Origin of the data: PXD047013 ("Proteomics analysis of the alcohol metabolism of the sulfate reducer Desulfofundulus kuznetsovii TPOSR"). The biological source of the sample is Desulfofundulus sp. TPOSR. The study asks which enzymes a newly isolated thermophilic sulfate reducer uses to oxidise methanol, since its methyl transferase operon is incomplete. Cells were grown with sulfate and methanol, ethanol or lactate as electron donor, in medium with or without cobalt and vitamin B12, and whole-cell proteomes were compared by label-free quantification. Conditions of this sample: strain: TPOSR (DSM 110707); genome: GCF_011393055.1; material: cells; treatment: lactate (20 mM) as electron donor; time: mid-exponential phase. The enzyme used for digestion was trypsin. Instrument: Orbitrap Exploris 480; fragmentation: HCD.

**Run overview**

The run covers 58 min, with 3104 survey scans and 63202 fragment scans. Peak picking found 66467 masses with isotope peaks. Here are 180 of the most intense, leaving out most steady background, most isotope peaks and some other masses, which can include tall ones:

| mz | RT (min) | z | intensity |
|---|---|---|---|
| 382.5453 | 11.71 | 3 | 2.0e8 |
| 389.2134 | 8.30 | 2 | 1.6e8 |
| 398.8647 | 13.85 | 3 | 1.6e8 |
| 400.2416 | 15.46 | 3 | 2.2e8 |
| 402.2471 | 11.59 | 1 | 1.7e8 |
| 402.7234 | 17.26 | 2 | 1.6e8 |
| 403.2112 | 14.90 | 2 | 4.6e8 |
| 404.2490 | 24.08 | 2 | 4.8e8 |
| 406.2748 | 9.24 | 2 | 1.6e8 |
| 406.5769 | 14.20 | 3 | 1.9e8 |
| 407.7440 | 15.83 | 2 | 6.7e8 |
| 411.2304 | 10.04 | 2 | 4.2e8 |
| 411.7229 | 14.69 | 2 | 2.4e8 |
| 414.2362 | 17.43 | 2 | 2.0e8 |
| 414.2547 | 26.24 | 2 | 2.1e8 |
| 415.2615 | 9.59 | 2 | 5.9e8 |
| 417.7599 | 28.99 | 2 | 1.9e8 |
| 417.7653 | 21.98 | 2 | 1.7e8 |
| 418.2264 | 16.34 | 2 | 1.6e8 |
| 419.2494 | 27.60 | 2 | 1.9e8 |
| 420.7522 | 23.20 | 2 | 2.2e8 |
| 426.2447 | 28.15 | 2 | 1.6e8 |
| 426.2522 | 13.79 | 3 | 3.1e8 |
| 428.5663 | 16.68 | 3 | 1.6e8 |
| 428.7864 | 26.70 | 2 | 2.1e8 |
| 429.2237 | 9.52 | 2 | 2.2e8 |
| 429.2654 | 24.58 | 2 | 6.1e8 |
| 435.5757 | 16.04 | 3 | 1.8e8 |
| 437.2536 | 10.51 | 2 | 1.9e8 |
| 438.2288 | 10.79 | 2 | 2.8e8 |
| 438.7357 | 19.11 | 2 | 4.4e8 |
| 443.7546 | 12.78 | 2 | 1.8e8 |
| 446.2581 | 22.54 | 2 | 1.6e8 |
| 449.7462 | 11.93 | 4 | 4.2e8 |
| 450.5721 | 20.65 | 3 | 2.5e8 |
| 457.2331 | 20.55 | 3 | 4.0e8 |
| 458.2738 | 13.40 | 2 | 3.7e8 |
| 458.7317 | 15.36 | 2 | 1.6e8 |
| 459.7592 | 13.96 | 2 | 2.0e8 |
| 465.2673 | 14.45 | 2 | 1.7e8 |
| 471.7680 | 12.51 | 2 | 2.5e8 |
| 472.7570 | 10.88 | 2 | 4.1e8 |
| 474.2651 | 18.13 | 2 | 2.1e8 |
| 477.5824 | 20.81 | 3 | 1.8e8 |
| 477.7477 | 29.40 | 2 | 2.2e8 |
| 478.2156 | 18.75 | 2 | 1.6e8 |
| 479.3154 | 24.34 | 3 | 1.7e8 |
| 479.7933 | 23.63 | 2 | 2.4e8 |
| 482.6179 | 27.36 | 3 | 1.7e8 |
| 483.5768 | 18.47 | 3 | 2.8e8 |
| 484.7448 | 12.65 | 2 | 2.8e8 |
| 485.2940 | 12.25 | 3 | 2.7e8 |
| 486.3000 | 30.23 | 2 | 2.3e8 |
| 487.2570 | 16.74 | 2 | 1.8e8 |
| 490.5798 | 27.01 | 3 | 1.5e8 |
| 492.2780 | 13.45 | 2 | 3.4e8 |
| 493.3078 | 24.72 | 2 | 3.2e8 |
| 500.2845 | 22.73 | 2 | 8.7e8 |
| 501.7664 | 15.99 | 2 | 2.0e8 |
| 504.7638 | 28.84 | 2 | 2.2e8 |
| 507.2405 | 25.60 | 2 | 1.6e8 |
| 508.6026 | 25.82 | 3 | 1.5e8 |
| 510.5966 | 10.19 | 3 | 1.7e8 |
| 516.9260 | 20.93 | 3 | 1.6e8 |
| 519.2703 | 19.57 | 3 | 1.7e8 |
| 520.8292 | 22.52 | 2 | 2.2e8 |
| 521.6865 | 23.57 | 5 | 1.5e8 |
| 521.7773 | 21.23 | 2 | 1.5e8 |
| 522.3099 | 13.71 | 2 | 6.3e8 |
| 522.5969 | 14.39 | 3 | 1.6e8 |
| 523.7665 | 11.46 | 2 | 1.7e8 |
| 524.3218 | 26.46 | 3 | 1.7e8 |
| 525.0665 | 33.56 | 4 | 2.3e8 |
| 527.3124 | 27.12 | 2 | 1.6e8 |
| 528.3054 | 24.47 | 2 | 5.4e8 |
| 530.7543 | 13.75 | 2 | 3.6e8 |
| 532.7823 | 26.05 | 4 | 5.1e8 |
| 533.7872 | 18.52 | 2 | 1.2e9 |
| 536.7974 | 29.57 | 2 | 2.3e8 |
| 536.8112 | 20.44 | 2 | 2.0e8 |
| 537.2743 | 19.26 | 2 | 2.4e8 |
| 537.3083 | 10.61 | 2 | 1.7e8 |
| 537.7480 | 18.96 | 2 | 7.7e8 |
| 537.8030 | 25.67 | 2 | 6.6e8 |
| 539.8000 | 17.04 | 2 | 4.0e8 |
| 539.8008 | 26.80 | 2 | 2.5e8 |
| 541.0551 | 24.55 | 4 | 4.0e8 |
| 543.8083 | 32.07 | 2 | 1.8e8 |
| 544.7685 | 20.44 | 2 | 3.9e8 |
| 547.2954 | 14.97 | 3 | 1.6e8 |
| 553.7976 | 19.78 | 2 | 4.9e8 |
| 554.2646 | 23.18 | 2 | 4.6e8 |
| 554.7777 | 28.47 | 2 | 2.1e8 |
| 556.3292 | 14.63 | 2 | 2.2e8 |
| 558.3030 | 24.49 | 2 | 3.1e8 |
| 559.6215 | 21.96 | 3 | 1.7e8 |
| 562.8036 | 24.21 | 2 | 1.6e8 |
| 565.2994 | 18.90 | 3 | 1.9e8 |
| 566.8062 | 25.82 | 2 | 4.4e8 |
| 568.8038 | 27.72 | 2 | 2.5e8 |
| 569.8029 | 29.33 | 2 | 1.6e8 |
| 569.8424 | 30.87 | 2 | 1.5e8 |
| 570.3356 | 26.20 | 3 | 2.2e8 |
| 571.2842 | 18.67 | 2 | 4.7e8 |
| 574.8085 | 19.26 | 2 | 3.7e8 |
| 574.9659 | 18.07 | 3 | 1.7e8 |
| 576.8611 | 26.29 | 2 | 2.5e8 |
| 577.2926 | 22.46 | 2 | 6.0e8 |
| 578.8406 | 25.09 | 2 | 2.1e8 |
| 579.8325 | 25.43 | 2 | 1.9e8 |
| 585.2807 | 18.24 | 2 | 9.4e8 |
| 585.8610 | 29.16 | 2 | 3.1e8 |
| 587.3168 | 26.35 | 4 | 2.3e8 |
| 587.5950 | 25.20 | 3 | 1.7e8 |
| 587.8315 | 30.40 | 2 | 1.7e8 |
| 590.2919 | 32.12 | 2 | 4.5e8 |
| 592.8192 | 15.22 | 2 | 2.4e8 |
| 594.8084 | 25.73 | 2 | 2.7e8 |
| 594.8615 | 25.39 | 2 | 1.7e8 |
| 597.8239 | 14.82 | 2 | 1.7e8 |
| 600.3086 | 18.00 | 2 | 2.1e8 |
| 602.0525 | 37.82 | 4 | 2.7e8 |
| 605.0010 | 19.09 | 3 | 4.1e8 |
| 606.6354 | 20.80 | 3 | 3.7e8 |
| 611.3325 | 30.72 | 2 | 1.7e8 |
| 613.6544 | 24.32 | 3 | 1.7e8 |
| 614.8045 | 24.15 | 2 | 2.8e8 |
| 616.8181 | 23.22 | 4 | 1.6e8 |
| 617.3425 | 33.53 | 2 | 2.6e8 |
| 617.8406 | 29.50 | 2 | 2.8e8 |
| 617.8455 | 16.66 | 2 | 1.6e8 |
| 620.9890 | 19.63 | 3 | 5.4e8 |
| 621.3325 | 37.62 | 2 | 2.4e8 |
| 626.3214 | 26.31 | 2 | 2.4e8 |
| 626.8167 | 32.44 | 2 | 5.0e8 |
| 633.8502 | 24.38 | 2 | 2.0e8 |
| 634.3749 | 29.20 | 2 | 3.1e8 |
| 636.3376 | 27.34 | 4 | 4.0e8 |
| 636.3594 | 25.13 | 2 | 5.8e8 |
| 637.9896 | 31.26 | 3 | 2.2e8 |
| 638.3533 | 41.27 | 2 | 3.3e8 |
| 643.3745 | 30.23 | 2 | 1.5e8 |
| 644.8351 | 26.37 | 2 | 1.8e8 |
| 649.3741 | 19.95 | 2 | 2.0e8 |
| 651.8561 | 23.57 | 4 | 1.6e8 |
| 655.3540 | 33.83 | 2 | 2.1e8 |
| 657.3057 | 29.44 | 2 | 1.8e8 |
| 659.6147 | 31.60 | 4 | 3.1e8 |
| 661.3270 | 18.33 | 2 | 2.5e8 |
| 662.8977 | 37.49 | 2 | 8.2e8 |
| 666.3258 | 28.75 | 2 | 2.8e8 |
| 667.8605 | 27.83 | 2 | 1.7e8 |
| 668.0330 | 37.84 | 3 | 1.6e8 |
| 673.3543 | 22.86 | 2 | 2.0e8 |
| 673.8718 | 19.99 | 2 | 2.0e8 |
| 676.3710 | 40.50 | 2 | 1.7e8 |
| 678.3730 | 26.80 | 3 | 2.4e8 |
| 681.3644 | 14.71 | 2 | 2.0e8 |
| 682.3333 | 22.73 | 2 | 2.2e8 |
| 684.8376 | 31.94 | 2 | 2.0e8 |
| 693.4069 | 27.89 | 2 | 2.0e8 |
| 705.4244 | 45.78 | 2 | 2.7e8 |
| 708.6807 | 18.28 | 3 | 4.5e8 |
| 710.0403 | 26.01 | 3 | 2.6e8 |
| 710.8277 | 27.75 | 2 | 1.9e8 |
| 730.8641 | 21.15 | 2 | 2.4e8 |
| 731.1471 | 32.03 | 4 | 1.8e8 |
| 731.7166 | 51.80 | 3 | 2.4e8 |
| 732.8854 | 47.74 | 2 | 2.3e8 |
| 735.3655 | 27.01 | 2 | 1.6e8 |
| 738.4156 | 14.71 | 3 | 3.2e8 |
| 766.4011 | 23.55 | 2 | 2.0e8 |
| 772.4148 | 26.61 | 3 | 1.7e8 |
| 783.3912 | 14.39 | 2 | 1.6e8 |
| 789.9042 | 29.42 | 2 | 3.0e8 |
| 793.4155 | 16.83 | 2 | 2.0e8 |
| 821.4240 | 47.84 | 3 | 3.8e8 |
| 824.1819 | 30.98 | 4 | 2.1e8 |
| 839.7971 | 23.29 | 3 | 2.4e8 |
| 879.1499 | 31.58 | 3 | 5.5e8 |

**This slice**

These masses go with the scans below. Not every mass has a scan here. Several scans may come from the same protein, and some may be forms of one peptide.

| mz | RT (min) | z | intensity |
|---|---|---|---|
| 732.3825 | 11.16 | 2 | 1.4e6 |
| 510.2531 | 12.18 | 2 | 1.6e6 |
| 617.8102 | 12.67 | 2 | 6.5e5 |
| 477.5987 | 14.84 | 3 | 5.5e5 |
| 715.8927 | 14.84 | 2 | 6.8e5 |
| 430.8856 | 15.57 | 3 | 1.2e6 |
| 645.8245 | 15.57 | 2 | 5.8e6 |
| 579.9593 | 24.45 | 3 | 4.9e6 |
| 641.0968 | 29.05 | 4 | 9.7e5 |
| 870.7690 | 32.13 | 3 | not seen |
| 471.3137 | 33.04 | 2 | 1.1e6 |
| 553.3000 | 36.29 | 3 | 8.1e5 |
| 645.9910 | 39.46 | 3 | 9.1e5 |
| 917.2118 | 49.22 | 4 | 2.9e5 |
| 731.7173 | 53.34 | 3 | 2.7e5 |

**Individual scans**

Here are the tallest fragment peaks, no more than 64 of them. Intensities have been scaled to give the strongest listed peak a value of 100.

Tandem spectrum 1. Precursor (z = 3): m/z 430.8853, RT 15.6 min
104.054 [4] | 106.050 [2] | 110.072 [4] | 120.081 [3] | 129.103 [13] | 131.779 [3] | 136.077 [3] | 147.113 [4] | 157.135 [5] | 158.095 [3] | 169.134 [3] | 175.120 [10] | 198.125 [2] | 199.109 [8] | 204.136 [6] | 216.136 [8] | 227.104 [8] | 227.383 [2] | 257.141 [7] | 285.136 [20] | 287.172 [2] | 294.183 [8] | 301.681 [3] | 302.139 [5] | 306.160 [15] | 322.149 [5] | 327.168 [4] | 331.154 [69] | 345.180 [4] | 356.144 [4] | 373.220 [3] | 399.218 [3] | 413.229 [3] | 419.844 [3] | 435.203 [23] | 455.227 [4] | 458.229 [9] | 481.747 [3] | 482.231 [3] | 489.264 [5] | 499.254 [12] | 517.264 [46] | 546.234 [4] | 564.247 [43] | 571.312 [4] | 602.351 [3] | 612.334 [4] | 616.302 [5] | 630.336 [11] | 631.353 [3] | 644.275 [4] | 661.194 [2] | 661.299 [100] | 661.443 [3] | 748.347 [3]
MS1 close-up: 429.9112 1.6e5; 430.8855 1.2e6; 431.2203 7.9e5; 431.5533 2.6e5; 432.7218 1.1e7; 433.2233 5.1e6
Call: unidentified

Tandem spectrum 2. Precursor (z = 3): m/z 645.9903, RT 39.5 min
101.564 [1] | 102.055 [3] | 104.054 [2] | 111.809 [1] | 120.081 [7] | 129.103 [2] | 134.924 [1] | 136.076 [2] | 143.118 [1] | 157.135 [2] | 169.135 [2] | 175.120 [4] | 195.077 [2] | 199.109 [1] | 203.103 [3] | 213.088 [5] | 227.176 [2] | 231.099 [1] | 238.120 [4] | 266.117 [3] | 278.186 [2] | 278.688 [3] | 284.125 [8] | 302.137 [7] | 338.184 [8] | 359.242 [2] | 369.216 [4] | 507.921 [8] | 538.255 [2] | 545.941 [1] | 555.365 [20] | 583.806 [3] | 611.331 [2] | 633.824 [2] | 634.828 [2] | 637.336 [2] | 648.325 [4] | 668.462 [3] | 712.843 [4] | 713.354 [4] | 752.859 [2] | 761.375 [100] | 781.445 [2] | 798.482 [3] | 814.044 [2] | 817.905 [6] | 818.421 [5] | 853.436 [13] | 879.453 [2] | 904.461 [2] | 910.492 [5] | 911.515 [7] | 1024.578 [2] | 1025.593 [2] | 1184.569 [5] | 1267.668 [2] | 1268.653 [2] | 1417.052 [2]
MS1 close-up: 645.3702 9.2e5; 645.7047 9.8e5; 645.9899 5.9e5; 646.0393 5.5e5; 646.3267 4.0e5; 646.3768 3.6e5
Call: not identified

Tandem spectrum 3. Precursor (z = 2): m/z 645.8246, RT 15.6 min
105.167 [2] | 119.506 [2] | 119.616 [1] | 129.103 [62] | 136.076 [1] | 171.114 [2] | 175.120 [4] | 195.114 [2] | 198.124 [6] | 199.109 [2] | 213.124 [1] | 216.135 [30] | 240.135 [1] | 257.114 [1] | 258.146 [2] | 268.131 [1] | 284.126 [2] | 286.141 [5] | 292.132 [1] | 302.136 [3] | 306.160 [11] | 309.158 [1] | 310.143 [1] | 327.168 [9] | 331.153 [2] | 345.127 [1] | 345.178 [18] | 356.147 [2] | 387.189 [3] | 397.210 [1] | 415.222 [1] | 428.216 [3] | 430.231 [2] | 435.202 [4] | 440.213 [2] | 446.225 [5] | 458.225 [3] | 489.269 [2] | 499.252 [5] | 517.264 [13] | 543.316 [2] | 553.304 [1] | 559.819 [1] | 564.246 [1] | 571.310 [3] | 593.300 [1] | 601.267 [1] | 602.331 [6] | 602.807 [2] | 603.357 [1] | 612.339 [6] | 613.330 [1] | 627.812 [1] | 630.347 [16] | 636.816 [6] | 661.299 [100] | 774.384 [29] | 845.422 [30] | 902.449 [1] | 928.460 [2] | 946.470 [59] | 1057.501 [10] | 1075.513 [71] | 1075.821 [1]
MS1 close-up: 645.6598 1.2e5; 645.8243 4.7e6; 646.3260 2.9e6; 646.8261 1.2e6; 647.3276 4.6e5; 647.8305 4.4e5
Call: no reliable match

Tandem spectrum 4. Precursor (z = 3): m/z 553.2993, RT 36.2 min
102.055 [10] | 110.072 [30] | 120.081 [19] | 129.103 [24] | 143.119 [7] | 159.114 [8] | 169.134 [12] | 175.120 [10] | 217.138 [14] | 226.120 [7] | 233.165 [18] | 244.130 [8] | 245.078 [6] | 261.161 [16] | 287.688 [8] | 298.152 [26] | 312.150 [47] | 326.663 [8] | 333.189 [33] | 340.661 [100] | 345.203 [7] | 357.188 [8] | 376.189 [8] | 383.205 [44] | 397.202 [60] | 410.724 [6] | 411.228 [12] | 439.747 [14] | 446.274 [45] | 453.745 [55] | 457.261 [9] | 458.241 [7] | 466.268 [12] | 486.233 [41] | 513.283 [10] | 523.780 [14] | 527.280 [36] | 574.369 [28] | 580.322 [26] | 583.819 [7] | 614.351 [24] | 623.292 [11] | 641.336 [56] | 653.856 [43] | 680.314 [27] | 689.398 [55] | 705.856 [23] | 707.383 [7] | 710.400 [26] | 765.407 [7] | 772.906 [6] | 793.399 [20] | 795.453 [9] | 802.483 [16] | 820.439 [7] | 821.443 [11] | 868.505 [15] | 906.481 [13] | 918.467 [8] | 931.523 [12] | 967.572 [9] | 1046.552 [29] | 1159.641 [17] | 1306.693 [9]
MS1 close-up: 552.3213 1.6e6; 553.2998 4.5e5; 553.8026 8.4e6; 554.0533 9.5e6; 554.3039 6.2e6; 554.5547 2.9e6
Call: IMADPYVGKLTFFR
Probability: 90%
Also possible: none found
Labelled peaks:
120.08: immonium F
175.12: y1
217.14: a2
333.19: y5-H2O++
614.35: y10++
707.38: y12++
772.91: y13++
868.51: y7
967.57: y8
Likely interfering peptide: RAEEHGIIFLDEIDKIASR, charge 4, m/z 553.80; its peaks: b3 357.19, y4 446.27, b4 486.23, y5 574.37, b5 623.29, b6 680.31, y6 689.40, b7 793.40, y7 802.48, b8 906.48, y8 931.52, y9 1046.55, y10 1159.64

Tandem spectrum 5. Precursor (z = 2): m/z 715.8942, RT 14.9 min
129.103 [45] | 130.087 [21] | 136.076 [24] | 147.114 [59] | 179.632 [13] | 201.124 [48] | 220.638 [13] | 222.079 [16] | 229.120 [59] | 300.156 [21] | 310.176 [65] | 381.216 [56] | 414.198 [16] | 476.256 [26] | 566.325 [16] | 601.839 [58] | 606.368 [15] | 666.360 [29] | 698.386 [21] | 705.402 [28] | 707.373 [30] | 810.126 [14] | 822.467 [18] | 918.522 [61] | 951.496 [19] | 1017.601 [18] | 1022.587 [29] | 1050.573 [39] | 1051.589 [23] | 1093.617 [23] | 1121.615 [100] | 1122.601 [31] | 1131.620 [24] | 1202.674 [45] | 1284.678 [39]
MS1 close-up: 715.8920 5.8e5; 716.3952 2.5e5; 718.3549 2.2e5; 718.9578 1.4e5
Call: VEANVGRPQVAYK
Probability: 99%
Also possible: none found
Labelled peaks:
129.10: y1-H2O
130.09: y1-NH3
136.08: immonium Y
147.11: y1
201.12: a2
229.12: b2
300.16: b3
310.18: y2
381.22: y3
414.20: b4
476.26: b9++
566.33: y10++
601.84: y11++
666.36: y12++
705.40: y6
707.37: p-NH3++
918.52: y8
951.50: b9
1017.60: y9
1022.59: a10
1050.57: b10
1093.62: a11
1121.62: b11
1131.62: y10
1202.67: y11
1284.68: b12

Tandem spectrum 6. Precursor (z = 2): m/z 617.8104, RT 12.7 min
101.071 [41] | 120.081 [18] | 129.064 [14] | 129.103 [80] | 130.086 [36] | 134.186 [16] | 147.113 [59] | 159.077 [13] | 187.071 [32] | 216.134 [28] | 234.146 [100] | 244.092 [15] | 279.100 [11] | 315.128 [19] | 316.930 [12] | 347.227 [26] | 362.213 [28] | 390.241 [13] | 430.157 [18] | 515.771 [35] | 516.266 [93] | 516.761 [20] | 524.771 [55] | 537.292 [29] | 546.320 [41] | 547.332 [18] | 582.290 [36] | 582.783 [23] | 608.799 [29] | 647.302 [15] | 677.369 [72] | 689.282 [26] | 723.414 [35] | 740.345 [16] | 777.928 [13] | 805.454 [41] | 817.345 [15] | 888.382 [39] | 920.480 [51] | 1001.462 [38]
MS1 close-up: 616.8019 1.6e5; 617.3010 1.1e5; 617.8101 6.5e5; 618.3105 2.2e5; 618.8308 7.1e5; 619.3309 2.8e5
Call: ADQDKMGAALSK
Probability: 99%
Also possible: none found
Labelled peaks:
101.07: immonium Q
129.06: internal-GA
129.10: y1-H2O
130.09: y1-NH3
147.11: y1
159.08: a2
187.07: b2
216.13: y2-H2O
234.15: y2
244.09: internal-DQ
315.13: b3
347.23: y3
430.16: b4
515.77: y10-H2O++
516.27: y10-NH3++
524.77: y10++
546.32: y6
582.29: y11++
608.80: p-H2O++
677.37: y7
689.28: b6
805.45: y8
817.35: b8
888.38: b9
920.48: y9
1001.46: b10

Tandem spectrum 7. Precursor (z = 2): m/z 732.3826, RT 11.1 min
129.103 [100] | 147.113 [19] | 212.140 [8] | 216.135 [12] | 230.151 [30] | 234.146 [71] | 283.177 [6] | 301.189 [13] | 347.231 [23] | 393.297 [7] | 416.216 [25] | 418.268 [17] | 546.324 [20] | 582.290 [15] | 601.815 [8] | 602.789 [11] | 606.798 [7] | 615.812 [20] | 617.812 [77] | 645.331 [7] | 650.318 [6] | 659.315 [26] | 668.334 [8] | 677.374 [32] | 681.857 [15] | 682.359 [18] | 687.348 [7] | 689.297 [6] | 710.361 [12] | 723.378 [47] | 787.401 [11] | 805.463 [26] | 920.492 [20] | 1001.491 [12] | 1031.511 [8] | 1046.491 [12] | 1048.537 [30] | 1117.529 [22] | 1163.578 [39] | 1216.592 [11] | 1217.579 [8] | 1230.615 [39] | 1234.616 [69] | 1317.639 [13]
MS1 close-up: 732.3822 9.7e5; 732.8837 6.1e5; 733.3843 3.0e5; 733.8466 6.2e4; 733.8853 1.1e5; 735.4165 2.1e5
Relative to scan 6, the neutral mass is about 229.14 Da heavier. The peaks in common include that scan's y1, y2, y3, y6, y7, y8, y9 and y11++. Shifted by that mass: that scan's b2 to 416.22 (b4 here), b8 to 1046.49 (b10 here), b9 to 1117.53 (b11 here), b10 to 1230.62 (b12 here).
Call: TKADQDKMGAALSK
Probability: 99%
Also possible: none found
Labelled peaks:
129.10: y1-H2O
147.11: y1
212.14: b2-H2O
216.14: y2-H2O
230.15: b2
234.15: y2
283.18: b3-H2O
301.19: b3
347.23: y3
416.22: b4
418.27: y4
546.32: y6
582.29: y11++
606.80: b12-H2O++
615.81: b12++
617.81: y12++
650.32: b13-H2O++
677.37: y7
681.86: y13++
682.36: y13++ isotope
723.38: p-H2O++
787.40: b7
805.46: y8
920.49: y9
1031.51: y10-NH3
1046.49: b10
1048.54: y10
1117.53: b11
1163.58: y11
1216.59: y12-H2O
1217.58: y12-NH3
1230.62: b12
1234.62: y12
1317.64: b13

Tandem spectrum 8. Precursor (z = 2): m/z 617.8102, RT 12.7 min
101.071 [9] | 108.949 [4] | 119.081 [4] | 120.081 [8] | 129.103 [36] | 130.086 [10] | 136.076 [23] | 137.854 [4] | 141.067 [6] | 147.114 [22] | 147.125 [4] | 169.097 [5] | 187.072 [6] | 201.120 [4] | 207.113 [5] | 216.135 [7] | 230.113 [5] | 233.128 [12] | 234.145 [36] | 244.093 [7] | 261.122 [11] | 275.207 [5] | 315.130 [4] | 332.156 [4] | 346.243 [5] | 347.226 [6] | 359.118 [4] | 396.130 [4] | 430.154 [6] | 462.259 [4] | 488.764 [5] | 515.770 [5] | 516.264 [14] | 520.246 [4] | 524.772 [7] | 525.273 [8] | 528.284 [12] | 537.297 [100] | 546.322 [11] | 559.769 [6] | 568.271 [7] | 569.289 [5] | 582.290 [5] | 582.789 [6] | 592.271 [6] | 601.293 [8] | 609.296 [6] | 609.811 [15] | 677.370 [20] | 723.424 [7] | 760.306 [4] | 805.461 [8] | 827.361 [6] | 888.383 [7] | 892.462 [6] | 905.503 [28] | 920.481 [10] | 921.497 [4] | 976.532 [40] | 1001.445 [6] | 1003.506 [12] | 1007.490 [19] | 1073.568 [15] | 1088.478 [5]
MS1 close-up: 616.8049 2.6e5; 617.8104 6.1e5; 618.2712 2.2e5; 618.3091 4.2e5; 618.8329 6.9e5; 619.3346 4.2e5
Same precursor as scan 6 and at about the same time. Recurring here: that scan's y2, y3, y6, y7, y8, y9, y10++ and y11++.
Call: ADQDKMGAALSK
Probability: 99%
Also possible: none found
Labelled peaks:
101.07: immonium Q
129.10: y1-H2O
130.09: y1-NH3
147.11: y1
187.07: b2
216.14: y2-H2O
234.15: y2
315.13: b3
347.23: y3
359.12: internal-DQD
430.15: b4
515.77: y10-H2O++
516.26: y10-NH3++
524.77: y10++
525.27: y10++ isotope
546.32: y6
582.29: y11++
582.79: y11++ isotope
609.30: p-NH3++
677.37: y7
805.46: y8
888.38: b9
920.48: y9

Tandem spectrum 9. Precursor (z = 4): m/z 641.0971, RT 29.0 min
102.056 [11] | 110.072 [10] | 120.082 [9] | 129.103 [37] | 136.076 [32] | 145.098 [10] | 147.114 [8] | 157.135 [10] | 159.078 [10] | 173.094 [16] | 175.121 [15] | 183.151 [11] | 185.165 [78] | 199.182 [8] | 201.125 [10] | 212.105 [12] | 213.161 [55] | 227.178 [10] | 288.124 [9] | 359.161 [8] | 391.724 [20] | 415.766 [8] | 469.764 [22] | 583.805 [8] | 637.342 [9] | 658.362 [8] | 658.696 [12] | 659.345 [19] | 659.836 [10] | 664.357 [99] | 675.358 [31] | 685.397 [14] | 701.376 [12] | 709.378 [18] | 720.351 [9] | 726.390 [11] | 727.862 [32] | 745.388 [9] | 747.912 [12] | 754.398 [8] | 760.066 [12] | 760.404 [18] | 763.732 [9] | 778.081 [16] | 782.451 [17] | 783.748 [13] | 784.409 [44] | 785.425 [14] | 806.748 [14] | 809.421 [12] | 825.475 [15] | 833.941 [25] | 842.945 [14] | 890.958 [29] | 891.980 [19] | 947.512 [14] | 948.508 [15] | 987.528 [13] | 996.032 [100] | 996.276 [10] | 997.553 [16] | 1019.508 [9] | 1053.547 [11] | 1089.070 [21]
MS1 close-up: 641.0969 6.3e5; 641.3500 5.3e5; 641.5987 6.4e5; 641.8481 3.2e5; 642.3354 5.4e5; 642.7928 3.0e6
Call: VLATGEPLNVLHTYDEHDRIIR
Probability: 99%
Also possible: none found
Labelled peaks:
102.06: immonium E
110.07: immonium H
136.08: immonium Y
145.10: internal-AT-CO
159.08: internal-TG
173.09: internal-AT
175.12: y1
185.17: a2
199.18: internal-II-CO
213.16: b2
227.18: internal-II
359.16: internal-ATGE
469.76: y7++
659.35: y10++
664.36: y16+++
726.39: y18+++
727.86: y11++
760.07: y19+++
760.40: y19+++ isotope
783.75: y20+++
784.41: y12++
833.94: y13++
890.96: y14++
947.51: y15++
987.53: y16-NH3++
996.03: y16++
1053.55: y8
1089.07: y18++

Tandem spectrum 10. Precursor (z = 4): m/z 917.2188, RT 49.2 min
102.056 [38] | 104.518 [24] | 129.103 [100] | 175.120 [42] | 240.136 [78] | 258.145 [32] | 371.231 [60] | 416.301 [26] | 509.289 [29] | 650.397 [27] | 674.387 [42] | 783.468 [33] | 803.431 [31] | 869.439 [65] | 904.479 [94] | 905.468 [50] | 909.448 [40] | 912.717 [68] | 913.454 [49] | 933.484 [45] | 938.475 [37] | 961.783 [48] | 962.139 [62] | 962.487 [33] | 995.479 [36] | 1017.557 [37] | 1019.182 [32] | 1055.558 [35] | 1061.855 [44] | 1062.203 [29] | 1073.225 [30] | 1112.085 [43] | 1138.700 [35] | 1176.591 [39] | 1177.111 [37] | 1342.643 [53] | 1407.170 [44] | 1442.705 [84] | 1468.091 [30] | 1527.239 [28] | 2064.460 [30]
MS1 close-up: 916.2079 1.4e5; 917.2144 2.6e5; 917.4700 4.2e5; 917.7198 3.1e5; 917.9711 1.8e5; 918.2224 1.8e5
Call: EKLLEAVAEADEELM(ox)IKYLEGEELTEEEIKR
Probability: 90%
Also possible: none found
Labelled peaks:
102.06: a1
175.12: y1
240.14: b2-H2O
258.15: b2
371.23: b3
416.30: y3
509.29: y8++
674.39: y5
783.47: b7
803.43: y6
869.44: y14++
904.48: y7
912.72: p-H2O++++
933.48: y15++
1017.56: y8
1527.24: y26++

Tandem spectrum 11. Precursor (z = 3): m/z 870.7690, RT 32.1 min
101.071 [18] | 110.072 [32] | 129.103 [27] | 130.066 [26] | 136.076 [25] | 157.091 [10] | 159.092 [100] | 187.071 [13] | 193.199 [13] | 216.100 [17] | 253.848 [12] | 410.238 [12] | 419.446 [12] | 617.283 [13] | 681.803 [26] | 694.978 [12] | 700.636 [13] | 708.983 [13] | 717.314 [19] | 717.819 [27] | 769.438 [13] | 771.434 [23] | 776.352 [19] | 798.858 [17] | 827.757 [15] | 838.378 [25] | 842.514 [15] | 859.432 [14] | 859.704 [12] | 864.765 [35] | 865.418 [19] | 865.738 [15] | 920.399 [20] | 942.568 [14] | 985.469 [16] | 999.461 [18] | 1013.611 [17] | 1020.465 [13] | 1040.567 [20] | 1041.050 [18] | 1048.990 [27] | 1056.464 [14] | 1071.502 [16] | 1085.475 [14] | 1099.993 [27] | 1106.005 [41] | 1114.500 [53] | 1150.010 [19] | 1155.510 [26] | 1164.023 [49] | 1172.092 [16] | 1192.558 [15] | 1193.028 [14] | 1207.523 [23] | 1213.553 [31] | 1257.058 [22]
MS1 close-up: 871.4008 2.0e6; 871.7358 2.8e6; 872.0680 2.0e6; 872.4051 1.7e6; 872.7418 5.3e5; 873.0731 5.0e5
Call: MHANHREEIDEAYAGDIVAAVGLK isolated at M+1
Probability: 90%
Also possible: none found
Labelled peaks:
110.07: immonium H
129.10: y1-H2O
136.08: immonium Y
617.28: b10++
681.80: b11++
717.31: b12++
717.82: b12++ isotope
798.86: b13++
864.77: p-NH3+++
920.40: b16++
942.57: y10
1013.61: y11

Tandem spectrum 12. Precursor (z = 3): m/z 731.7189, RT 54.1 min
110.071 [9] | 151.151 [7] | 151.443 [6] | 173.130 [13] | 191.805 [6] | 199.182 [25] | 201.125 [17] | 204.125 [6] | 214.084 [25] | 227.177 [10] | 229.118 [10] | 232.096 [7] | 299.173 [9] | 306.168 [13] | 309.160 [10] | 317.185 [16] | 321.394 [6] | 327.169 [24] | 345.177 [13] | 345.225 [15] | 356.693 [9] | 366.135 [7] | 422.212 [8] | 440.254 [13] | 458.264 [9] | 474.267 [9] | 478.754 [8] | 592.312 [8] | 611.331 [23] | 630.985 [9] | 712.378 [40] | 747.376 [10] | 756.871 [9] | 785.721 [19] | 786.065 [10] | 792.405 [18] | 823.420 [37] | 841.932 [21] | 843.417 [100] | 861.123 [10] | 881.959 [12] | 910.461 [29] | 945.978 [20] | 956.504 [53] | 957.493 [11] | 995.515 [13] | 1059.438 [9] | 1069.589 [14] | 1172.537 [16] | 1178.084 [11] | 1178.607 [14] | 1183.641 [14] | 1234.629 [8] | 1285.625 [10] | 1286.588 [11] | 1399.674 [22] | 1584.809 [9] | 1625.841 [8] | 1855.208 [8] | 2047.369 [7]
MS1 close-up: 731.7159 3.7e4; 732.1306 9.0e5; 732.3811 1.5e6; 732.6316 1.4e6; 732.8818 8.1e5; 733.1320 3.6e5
Call: LLSSSIEFSAAMLMLYFNR
Probability: 50%
Also possible: none found
Labelled peaks:
199.18: a2
227.18: b2
356.69: y5++
422.21: y6++
478.75: y7++
712.38: y5
843.42: y6
956.50: y7
Likely interfering peptide: GSSLLIDSYVAHVGDDINLIMTHELGR, charge 4, m/z 732.13; its peaks: b4 345.18, y3 345.23, b5 458.26, y4 474.27, y5 611.33, y9 1069.59

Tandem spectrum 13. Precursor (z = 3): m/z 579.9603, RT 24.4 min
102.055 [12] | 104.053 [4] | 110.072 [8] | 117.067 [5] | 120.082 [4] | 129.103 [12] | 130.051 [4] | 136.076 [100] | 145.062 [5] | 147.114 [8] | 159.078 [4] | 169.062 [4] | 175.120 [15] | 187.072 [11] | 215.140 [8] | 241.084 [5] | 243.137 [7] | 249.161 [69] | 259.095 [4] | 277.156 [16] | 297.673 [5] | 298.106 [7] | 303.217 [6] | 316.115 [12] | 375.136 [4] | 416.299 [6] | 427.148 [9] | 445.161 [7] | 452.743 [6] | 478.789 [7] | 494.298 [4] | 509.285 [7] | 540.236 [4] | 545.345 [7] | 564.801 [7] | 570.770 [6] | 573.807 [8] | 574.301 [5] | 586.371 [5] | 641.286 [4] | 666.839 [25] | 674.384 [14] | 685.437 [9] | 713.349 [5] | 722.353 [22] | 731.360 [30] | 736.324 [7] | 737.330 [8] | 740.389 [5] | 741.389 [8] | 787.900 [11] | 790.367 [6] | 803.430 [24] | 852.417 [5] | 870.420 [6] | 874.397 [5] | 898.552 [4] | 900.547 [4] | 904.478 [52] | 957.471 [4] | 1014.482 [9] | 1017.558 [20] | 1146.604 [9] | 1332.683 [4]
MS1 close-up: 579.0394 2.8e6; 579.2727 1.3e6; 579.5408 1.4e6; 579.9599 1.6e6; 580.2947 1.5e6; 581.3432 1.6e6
Relative to scan 10, the neutral mass is about 1927.99 Da lighter. The peaks in common include that scan's y1, y3, y5, y6, y7, y8 and y8++.
Call: YLEGEELTEEEIKR
Probability: 99%
Also possible: none found
Labelled peaks:
102.06: immonium E
136.08: immonium Y
159.08: internal-EG-CO
169.06: internal-EG-H2O
175.12: y1
187.07: internal-EG
215.14: internal-LT
241.08: internal-EE-H2O
243.14: internal-LE
249.16: a2
259.10: internal-EE
277.16: b2
298.11: internal-EGE-H2O
303.22: y2
316.12: internal-EGE
416.30: y3
445.16: internal-EGEE
452.74: y7++
509.29: y8++
545.35: y4
564.80: y9-H2O++
573.81: y9++
666.84: y11++
674.38: y5
722.35: y12-H2O++
731.36: y12++
787.90: y13++
803.43: y6
904.48: y7
1017.56: y8
1146.60: y9

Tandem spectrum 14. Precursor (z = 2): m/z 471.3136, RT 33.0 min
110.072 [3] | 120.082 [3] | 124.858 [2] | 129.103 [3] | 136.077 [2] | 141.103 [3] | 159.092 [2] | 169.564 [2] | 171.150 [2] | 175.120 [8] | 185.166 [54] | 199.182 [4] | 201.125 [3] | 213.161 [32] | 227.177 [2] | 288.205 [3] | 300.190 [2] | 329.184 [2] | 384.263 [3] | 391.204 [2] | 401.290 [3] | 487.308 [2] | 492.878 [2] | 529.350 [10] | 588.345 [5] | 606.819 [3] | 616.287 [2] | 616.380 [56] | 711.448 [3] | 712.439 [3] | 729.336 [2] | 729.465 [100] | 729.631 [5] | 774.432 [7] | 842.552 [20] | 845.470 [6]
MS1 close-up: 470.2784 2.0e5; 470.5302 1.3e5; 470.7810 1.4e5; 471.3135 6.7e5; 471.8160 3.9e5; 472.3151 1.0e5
Call: VLLSQLIR
Probability: 99%
Also possible: none found
Labelled peaks:
175.12: y1
185.17: a2
199.18: internal-LL-CO
201.13: internal-LS
213.16: b2
227.18: internal-LL
288.21: y2
329.18: internal-LSQ
384.26: y3-NH3
401.29: y3
529.35: y4
616.38: y5
712.44: y6-NH3
729.47: y6
842.55: y7

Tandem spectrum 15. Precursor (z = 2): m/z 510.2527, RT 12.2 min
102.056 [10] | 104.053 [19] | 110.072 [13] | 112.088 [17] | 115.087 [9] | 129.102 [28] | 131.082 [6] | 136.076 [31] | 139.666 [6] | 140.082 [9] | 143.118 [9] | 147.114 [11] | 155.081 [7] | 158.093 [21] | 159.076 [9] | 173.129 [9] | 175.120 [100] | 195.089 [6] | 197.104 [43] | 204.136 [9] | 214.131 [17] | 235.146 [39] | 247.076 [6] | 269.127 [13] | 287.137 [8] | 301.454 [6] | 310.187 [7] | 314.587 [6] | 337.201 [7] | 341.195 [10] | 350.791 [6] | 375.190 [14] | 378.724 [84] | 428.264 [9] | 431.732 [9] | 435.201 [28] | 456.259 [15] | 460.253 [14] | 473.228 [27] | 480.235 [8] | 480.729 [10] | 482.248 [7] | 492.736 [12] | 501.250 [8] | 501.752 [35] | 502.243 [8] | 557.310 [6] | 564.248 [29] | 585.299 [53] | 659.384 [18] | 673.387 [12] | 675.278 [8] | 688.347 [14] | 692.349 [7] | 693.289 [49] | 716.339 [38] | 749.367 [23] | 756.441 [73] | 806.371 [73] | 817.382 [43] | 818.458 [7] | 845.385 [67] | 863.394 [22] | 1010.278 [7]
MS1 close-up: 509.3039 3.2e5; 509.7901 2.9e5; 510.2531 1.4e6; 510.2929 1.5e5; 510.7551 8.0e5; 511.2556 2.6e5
Call: GRIEEMER
Probability: 99%
Also possible: none found
Labelled peaks:
102.06: immonium E
104.05: immonium M
112.09: immonium R-NH3
158.09: y1-NH3
175.12: y1
197.10: b2-NH3
214.13: b2
287.14: y2-NH3
310.19: b3-NH3
428.26: a4
435.20: y3
456.26: b4
473.23: y7-NH3++
501.25: p-H2O++
557.31: a5
564.25: y4
585.30: b5
675.28: y5-H2O
688.35: a6
693.29: y5
716.34: b6
806.37: y6
845.39: b7

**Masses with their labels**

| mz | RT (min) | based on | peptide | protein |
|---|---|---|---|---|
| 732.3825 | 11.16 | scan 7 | TKADQDKMGAALSK | fusA |
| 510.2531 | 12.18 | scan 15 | GRIEEMER | fusA |
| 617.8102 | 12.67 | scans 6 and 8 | ADQDKMGAALSK | fusA |
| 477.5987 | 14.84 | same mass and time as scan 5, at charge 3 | VEANVGRPQVAYK | fusA |
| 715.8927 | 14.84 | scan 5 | VEANVGRPQVAYK | fusA |
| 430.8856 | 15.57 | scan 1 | not assigned | - |
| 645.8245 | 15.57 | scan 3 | not assigned | - |
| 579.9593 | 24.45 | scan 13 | YLEGEELTEEEIKR | fusA |
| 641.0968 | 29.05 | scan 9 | VLATGEPLNVLHTYDEHDRIIR | PAS domain S-box-containing protein (A0A1M6KRZ1) |
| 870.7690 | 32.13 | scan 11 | MHANHREEIDEAYAGDIVAAVGLK isolated at M+1 | fusA |
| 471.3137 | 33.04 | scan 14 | VLLSQLIR | PAS domain S-box-containing protein (A0A1M6KRZ1) |
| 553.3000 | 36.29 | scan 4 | IMADPYVGKLTFFR | fusA |
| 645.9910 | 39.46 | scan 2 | not assigned | - |
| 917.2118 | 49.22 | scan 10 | EKLLEAVAEADEELM(ox)IKYLEGEELTEEEIKR | a variant or close relative of fusA |
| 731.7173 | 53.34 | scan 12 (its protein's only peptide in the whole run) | LLSSSIEFSAAMLMLYFNR (uncertain) | DUF2619 domain-containing protein (A0A1M6BTA2), if the peptide is right (rests on one peptide) |

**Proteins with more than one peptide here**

- Scans 4, 5, 6, 7, 8, 10, 11, 13 and 15: 8 peptides of Elongation factor G (fusA, A0A1M6LYS9, Desulfofundulus thermosubterraneus) or of its close relatives.
- Scans 9 and 14: 2 peptides of PAS domain S-box-containing protein (SAMN02745219_02959, A0A1M6KRZ1, Desulfofundulus thermosubterraneus). These scans cover residues 476-497 and 564-571 of its 575 residues.